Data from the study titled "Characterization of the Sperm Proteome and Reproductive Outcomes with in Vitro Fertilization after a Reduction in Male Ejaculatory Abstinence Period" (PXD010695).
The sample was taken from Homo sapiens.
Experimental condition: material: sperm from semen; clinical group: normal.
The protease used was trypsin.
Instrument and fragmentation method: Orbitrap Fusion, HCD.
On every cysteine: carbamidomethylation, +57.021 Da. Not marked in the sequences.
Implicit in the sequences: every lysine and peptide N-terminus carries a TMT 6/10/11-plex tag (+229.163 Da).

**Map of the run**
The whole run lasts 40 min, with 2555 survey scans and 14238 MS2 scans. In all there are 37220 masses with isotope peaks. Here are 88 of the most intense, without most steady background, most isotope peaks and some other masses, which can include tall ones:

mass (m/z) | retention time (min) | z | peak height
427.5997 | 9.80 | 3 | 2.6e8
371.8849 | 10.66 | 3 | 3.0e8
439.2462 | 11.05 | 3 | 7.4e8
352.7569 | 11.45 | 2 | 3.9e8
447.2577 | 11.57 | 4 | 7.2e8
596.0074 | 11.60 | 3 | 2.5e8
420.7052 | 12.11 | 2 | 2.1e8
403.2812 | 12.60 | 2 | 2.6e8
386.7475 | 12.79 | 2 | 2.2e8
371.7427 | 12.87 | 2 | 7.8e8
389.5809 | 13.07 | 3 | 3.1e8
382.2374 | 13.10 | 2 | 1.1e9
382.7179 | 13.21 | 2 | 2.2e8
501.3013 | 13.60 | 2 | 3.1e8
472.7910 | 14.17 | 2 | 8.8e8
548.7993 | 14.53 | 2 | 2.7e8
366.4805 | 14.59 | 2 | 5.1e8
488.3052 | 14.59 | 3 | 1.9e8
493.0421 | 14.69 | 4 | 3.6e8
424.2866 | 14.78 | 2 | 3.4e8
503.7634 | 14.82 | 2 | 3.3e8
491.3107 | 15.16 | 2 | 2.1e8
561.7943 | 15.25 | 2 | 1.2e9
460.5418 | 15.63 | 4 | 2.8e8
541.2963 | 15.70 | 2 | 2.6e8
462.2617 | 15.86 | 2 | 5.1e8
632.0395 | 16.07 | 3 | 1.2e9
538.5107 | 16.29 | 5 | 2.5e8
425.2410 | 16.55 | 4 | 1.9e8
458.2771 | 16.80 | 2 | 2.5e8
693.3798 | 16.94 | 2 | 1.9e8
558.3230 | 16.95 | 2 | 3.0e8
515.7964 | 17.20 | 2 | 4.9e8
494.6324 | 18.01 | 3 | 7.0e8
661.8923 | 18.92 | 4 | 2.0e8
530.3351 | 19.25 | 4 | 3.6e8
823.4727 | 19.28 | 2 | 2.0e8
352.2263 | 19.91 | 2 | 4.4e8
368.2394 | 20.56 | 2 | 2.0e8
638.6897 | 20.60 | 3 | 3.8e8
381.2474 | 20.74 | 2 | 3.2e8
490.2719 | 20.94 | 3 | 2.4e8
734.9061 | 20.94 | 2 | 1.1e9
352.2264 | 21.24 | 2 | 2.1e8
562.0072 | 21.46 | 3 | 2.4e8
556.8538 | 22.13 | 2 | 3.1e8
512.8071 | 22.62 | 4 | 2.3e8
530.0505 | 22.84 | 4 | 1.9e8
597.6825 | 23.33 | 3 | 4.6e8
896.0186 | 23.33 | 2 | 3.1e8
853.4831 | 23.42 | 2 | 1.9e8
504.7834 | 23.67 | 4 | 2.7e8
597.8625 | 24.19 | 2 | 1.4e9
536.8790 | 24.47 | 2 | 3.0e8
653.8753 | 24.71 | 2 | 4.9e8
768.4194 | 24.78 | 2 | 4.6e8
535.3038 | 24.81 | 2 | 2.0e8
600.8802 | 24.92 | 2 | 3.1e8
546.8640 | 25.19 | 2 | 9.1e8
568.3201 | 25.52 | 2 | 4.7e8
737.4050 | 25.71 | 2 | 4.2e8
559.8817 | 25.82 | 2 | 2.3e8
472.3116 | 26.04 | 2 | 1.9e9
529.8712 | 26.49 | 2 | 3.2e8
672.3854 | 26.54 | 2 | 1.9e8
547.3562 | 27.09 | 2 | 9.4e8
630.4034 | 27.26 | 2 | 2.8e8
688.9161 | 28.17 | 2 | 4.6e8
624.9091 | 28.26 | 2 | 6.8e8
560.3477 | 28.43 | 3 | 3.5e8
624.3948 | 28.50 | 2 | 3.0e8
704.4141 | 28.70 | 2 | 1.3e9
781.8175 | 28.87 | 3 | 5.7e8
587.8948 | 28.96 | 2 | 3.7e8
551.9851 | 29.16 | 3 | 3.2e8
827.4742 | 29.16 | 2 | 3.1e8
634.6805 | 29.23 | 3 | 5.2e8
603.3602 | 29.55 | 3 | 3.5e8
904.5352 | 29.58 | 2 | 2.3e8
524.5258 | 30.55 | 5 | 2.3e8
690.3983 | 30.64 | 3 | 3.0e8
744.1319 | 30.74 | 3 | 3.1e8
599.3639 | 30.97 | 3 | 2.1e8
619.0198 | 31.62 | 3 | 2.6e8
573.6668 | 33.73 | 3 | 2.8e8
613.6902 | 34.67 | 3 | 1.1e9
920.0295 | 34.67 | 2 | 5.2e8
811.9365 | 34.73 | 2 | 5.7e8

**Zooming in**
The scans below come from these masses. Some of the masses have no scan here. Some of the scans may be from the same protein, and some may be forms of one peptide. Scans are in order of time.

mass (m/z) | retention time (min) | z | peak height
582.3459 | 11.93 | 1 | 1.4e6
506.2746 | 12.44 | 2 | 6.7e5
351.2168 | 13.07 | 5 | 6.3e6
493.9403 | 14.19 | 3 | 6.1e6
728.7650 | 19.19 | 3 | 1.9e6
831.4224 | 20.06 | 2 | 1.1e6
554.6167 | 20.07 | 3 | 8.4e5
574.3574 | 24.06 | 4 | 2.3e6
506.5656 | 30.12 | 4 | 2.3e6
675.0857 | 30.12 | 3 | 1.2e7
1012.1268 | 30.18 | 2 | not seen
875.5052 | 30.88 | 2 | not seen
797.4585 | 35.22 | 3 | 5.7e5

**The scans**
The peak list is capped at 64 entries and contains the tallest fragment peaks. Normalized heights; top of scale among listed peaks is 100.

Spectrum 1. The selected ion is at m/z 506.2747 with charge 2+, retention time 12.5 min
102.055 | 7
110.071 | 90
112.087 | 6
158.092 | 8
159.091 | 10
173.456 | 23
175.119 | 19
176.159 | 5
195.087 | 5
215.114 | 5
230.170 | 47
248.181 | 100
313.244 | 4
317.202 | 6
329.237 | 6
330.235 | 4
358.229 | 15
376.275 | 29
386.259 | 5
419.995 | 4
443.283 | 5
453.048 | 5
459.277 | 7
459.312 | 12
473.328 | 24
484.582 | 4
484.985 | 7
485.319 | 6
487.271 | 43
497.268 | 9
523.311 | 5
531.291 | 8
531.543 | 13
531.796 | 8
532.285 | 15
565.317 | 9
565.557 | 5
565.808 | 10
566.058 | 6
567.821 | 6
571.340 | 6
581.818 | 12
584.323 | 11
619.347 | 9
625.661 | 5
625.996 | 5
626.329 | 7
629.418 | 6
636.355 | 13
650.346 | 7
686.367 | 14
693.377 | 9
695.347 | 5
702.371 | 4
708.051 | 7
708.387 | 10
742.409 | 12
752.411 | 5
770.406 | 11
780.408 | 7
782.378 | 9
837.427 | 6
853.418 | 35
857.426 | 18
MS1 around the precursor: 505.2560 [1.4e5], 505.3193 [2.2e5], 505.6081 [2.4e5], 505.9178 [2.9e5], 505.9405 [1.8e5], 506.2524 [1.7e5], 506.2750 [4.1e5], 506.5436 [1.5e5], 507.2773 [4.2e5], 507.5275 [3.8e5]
Rank 1: STFAGSGR
Confidence: probable
Source protein: Sucrase-isomaltase, intestinal (SI, P14410)
Annotation:
175.119: y1
695.347: y7
317.202: b1
565.317: b3
636.355: b4
693.377: b5
780.408: b6
837.427: b7
158.092: y1-NH3
215.114: y2-NH3
752.411: a6
497.268: precursor-H2O++
112.087: immonium R-NH3
230.170: intact tag

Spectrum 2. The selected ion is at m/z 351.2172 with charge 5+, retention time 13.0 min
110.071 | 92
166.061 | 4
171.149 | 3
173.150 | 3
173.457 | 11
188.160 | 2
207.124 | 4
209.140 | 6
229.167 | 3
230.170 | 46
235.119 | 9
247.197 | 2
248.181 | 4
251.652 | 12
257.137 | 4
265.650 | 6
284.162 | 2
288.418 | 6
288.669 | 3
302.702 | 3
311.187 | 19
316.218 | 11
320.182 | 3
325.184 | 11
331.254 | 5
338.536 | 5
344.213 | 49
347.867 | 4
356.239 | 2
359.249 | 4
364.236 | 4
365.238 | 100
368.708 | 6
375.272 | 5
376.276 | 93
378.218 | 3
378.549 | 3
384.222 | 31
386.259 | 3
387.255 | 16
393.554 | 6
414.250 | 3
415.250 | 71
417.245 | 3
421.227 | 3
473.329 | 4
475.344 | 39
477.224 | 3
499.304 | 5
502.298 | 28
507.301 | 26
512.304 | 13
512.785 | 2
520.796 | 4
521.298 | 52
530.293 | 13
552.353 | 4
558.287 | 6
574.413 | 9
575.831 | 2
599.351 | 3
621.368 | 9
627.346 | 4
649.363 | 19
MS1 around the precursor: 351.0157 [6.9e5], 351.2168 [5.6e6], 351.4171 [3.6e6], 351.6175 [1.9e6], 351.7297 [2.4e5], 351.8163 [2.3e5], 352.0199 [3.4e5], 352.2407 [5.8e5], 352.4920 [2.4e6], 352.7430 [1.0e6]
Rank 1: unidentified

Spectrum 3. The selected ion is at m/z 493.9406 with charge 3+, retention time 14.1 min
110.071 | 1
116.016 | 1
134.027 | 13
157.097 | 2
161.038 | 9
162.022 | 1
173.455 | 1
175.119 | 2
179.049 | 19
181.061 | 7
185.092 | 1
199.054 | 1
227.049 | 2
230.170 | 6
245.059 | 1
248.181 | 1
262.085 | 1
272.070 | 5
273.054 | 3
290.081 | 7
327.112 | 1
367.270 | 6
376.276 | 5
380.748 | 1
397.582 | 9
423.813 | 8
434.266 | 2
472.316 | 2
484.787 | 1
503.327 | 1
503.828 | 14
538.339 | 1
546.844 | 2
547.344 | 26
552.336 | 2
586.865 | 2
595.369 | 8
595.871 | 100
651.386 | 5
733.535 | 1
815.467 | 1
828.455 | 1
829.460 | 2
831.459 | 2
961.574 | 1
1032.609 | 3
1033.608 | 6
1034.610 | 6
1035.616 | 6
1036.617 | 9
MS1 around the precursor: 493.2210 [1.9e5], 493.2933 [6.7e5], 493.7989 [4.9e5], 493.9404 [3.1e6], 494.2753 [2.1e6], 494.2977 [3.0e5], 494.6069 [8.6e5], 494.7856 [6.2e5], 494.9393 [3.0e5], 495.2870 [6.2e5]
Rank 1: no reliable match

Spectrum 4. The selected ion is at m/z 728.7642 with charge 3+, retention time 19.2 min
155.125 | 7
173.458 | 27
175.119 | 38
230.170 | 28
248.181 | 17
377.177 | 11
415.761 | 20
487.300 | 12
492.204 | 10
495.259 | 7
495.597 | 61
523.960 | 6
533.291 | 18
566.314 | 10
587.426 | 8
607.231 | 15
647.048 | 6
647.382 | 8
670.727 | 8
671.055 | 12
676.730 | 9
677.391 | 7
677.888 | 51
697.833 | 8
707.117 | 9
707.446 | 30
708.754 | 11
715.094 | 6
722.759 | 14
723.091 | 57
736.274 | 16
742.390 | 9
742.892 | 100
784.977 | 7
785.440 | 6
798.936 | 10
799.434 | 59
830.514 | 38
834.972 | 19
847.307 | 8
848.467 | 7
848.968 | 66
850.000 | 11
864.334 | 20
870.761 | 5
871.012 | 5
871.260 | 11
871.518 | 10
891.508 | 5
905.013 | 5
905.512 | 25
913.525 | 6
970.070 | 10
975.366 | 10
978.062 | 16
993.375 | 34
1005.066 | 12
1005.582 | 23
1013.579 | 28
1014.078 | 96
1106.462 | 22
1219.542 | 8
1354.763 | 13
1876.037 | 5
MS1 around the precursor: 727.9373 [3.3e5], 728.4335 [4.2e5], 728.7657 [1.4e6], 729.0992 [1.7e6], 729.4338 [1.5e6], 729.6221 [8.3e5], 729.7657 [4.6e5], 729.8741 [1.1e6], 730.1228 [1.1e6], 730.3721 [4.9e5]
Rank 1: KQDAFYKEQLAR
Confidence: secure
Source protein: MICOS complex subunit MIC19 (CHCHD3, Q9NX63)
Annotation:
175.119: y1
487.300: y4
1354.763: y9
677.888: y9++
799.434: y11++
533.291: y11+++
587.426: b1
830.514: b3
415.761: b3++
784.977: b7++
913.525: b9++
970.070: b10++
1005.582: b11++
905.013: b9-NH3++
722.759: precursor-H2O+++
723.091: precursor-NH3+++
230.170: intact tag

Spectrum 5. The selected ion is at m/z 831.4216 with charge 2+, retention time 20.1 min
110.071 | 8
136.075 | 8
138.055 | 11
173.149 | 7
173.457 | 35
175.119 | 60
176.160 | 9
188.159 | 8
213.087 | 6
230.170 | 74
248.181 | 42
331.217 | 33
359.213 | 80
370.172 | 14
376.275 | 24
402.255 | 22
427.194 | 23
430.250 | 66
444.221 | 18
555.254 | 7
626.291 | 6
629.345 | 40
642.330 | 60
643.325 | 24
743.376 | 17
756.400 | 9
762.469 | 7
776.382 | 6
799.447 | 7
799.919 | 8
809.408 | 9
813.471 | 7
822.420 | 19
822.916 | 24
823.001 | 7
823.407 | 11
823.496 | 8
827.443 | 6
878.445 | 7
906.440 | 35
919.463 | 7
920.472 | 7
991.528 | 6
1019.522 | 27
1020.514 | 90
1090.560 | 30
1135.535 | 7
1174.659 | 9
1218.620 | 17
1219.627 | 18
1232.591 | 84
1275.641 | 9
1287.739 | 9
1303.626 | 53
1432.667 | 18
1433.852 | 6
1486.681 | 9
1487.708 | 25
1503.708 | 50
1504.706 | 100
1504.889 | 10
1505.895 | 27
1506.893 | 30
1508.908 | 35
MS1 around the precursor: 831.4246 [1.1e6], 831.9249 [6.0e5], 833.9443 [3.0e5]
Rank 1: EAPDTYLAQGPDR
Confidence: secure
Source protein: NF-kappa-B inhibitor beta (NFKBIB, Q15653)
Annotation:
175.119: y1
444.221: y4
756.400: y7
919.463: y8
1020.514: y9
1135.535: y10
1232.591: y11
1303.626: y12
359.213: b1
430.250: b2
642.330: b4
743.376: b5
906.440: b6
1019.522: b7
1090.560: b8
1218.620: b9
1275.641: b10
1487.708: b12
370.172: y3-NH3
427.194: y4-NH3
555.254: y5-NH3
626.291: y6-NH3
331.217: a1
402.255: a2
878.445: a6
991.528: a7
822.420: precursor-H2O++
213.087: PD internal
136.075: immonium Y
230.170: intact tag
822.916: precursor-H2O++ isotope
920.472: y8 isotope
1219.627: b9 isotope

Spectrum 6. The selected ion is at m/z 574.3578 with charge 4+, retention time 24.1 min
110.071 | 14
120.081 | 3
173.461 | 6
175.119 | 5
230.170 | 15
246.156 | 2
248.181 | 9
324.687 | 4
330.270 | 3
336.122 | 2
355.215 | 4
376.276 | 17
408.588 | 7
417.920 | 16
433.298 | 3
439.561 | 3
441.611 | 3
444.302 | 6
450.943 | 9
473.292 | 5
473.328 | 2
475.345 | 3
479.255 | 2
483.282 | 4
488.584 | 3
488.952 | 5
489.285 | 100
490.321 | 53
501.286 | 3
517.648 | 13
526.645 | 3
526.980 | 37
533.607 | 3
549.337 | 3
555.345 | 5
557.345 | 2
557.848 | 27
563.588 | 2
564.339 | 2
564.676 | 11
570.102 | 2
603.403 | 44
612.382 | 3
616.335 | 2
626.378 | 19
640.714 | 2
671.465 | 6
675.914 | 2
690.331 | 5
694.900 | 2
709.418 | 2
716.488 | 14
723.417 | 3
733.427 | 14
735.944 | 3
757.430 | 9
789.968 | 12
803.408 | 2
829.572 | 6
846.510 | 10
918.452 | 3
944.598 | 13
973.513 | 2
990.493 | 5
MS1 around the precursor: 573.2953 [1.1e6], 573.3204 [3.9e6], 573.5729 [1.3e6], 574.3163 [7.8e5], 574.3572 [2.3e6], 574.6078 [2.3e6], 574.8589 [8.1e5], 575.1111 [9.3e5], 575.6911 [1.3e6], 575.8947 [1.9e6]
Rank 1: TIPTDKHVDLLINK
Confidence: secure
Source protein: Sterol carrier protein 2 (SCP2, P22307)
Annotation:
376.276: y1
490.321: y2
603.403: y3
716.488: y4
829.572: y5
944.598: y6
444.302: b2
757.430: b5
557.848: b6++
626.378: b7++
417.920: b7+++
675.914: b8++
450.943: b8+++
733.427: b9++
489.285: b9+++
789.968: b10++
526.980: b10+++
846.510: b11++
564.676: b11+++
473.292: y2-NH3
549.337: b6-NH3++
570.102: precursor-NH3++++
709.418: DKHV internal
110.071: immonium H
230.170: intact tag

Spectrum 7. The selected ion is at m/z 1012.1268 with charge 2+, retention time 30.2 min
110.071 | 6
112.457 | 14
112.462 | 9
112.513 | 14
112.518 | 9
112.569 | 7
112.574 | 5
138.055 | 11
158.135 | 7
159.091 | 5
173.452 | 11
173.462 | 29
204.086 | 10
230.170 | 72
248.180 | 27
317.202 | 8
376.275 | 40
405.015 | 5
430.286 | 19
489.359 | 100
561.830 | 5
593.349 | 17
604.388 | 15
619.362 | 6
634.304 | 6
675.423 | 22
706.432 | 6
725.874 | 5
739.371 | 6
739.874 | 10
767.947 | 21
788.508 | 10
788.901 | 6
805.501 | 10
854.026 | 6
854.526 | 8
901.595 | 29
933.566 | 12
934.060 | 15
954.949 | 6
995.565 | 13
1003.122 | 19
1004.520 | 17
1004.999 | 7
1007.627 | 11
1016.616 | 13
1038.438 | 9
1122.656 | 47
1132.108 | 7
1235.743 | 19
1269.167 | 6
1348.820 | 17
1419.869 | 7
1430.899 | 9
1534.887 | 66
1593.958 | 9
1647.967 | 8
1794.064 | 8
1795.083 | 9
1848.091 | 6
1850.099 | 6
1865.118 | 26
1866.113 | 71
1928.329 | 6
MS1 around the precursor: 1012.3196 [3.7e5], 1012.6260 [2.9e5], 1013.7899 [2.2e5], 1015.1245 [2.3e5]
Rank 1: SLYGKDLIADLK
Confidence: secure
Source protein: Annexin A6 (ANXA6, P08133)
Annotation:
376.275: y1
489.359: y2
604.388: y3
675.423: y4
788.508: y5
901.595: y6
1016.616: y7
1430.899: y9
1593.958: y10
854.026: y11++
317.202: b1
430.286: b2
593.349: b3
1007.627: b5
1122.656: b6
561.830: b6++
1235.743: b7
1348.820: b8
1419.869: b9
1534.887: b10
767.947: b10++
1647.967: b11
1003.122: precursor-H2O++
230.170: intact tag
854.526: y11++ isotope

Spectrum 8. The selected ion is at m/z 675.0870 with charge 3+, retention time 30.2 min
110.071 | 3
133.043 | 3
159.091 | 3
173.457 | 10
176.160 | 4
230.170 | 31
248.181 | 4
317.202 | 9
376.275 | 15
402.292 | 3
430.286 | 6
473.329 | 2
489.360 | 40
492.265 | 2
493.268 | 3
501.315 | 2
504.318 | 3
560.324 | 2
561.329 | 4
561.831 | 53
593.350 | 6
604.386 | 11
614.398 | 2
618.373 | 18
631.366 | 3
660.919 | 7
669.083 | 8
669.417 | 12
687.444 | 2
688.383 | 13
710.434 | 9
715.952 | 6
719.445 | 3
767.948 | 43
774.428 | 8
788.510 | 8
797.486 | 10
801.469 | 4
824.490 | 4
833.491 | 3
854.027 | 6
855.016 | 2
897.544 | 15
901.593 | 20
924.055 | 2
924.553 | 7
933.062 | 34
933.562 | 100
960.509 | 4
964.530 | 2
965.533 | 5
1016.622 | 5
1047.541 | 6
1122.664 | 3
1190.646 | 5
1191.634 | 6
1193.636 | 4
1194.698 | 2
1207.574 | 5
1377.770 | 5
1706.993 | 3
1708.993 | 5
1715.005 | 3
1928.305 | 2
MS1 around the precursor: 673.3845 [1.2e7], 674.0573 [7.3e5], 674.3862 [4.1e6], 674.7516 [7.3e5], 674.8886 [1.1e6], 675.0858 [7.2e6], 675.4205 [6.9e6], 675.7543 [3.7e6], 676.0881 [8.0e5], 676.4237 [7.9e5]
The same neutral mass as scan 7, at another charge and at about the same time. Shared peaks include that scan's b10++, y1, y2, y3, y5, y6, y7 and y11++.
Rank 1: SLYGKDLIADLK
Confidence: secure
Source protein: Annexin A6 (ANXA6, P08133)
Annotation:
376.275: y1
489.360: y2
604.386: y3
788.510: y5
901.593: y6
1016.622: y7
687.444: y8++
715.952: y9++
797.486: y10++
854.027: y11++
317.202: b1
430.286: b2
593.350: b3
504.318: b5++
1122.664: b6
561.831: b6++
618.373: b7++
710.434: b9++
767.948: b10++
824.490: b11++
402.292: a2
669.083: precursor-H2O+++
230.170: intact tag
669.417: precursor-H2O+++ isotope

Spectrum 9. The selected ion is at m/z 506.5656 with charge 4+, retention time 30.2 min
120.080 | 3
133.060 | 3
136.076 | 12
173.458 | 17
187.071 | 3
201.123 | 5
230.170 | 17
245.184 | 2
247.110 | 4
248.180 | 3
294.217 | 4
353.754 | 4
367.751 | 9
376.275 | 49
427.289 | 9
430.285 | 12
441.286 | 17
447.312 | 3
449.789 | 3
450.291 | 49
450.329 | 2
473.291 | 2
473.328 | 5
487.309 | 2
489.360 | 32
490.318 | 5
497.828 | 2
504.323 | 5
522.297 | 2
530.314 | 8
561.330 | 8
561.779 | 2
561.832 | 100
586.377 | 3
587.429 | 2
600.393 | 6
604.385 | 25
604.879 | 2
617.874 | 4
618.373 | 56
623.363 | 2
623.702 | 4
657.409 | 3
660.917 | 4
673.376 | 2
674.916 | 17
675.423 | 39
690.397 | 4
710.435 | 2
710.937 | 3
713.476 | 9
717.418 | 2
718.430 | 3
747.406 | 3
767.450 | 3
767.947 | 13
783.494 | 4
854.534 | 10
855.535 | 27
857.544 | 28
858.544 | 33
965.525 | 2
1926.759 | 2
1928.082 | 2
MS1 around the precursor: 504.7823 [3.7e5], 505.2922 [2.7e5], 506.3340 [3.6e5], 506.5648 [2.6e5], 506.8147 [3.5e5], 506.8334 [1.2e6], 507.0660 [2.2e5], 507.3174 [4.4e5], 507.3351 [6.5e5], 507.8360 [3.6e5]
Same neutral mass as scan 7, at another charge and at about the same time. Recurring here: that scan's b2, b6++, b10++, y1, y2, y3 and y4.
Rank 1: SLYGKDLIADLK
Confidence: secure
Source protein: Annexin A6 (ANXA6, P08133)
Annotation:
376.275: y1
489.360: y2
245.184: y2++
604.385: y3
675.423: y4
430.285: b2
504.323: b5++
561.832: b6++
618.373: b7++
674.916: b8++
710.435: b9++
767.947: b10++
586.377: y3-H2O
657.409: y4-H2O
187.071: AD internal
473.291: KD internal
530.314: GKD internal
136.076: immonium Y
230.170: intact tag
710.937: b9++ isotope

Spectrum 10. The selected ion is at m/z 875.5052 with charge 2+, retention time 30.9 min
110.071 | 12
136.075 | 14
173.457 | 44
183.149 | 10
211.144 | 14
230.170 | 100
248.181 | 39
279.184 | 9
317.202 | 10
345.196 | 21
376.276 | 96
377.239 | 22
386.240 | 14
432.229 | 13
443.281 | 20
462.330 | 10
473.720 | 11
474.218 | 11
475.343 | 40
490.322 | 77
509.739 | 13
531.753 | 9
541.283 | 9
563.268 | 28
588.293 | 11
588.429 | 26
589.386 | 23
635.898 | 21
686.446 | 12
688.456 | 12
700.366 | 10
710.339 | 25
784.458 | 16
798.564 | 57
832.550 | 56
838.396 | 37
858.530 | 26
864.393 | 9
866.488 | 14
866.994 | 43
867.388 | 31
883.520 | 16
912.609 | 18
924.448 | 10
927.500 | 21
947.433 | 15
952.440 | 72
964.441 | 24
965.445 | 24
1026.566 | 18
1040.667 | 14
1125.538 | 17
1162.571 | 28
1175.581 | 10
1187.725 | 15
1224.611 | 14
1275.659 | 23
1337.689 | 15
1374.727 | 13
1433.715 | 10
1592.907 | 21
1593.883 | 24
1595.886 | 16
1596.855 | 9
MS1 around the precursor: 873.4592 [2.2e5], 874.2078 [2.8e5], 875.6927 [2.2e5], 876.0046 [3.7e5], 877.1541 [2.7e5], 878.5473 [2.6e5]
Rank 1: DSMFQNPLIVK
Confidence: secure
Source protein: Cilia- and flagella-associated protein 77 (CFAP77, Q6ZQR2)
Annotation:
376.276: y1
475.343: y2
588.429: y3
798.564: y5
912.609: y6
1040.667: y7
1187.725: y8
345.196: b1
432.229: b2
563.268: b3
710.339: b4
838.396: b5
952.440: b6
1162.571: b8
1275.659: b9
1374.727: b10
317.202: a1
924.448: a6
866.488: precursor-H2O++
866.994: precursor-NH3++
230.170: intact tag

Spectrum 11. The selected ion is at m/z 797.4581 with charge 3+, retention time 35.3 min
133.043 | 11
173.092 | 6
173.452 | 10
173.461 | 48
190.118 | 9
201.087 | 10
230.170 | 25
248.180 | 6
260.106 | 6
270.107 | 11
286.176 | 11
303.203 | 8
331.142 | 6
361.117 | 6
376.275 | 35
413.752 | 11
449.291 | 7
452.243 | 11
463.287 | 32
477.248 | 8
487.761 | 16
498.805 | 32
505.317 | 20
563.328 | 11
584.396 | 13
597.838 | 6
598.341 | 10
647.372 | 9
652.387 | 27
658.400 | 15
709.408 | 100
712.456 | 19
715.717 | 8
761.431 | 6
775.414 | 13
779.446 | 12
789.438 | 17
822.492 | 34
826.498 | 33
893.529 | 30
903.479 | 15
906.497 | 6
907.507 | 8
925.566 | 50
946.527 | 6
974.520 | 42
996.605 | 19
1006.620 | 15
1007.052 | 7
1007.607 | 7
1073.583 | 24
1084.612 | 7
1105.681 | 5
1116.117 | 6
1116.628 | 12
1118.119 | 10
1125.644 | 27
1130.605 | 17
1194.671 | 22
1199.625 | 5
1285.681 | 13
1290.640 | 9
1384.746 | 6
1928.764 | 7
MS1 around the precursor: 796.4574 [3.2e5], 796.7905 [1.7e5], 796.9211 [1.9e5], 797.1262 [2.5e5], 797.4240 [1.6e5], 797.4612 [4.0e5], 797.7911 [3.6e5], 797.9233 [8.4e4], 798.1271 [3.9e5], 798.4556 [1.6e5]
Rank 1: QLIQGGVAECVLALGFEK
Confidence: secure
Source protein: Sterol carrier protein 2 (SCP2, P22307)
Annotation:
376.275: y1
505.317: y2
652.387: y3
709.408: y4
822.492: y5
893.529: y6
1006.620: y7
1105.681: y8
584.396: b3
712.456: b4
826.498: b6
925.566: b7
996.605: b8
1125.644: b9
1285.681: b10
1384.746: b11
173.092: AE-CO internal
201.087: AE internal
260.106: CV internal
361.117: AEC internal
133.043: immonium C(cam)
230.170: intact tag

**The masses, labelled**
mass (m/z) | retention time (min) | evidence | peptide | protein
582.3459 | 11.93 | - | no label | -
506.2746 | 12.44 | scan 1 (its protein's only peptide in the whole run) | STFAGSGR | SI (rests on one peptide)
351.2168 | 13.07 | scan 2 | no label | -
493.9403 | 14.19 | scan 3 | no label | -
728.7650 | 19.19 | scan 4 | KQDAFYKEQLAR | CHCHD3
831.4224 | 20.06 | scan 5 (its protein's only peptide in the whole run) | EAPDTYLAQGPDR | NFKBIB (rests on one peptide)
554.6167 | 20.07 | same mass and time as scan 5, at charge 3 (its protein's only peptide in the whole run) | EAPDTYLAQGPDR | NFKBIB (rests on one peptide)
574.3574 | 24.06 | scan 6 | TIPTDKHVDLLINK | SCP2
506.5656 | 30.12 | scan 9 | SLYGKDLIADLK | ANXA6
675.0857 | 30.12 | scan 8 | SLYGKDLIADLK | ANXA6
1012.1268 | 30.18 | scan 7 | SLYGKDLIADLK | ANXA6
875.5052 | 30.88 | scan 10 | DSMFQNPLIVK | CFAP77
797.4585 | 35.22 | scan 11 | QLIQGGVAECVLALGFEK | SCP2

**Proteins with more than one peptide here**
- Scans 6 and 11: 2 peptides of Sterol carrier protein 2 (SCP2, P22307). These scans cover residues 106-123 and 137-150 of its 547 residues.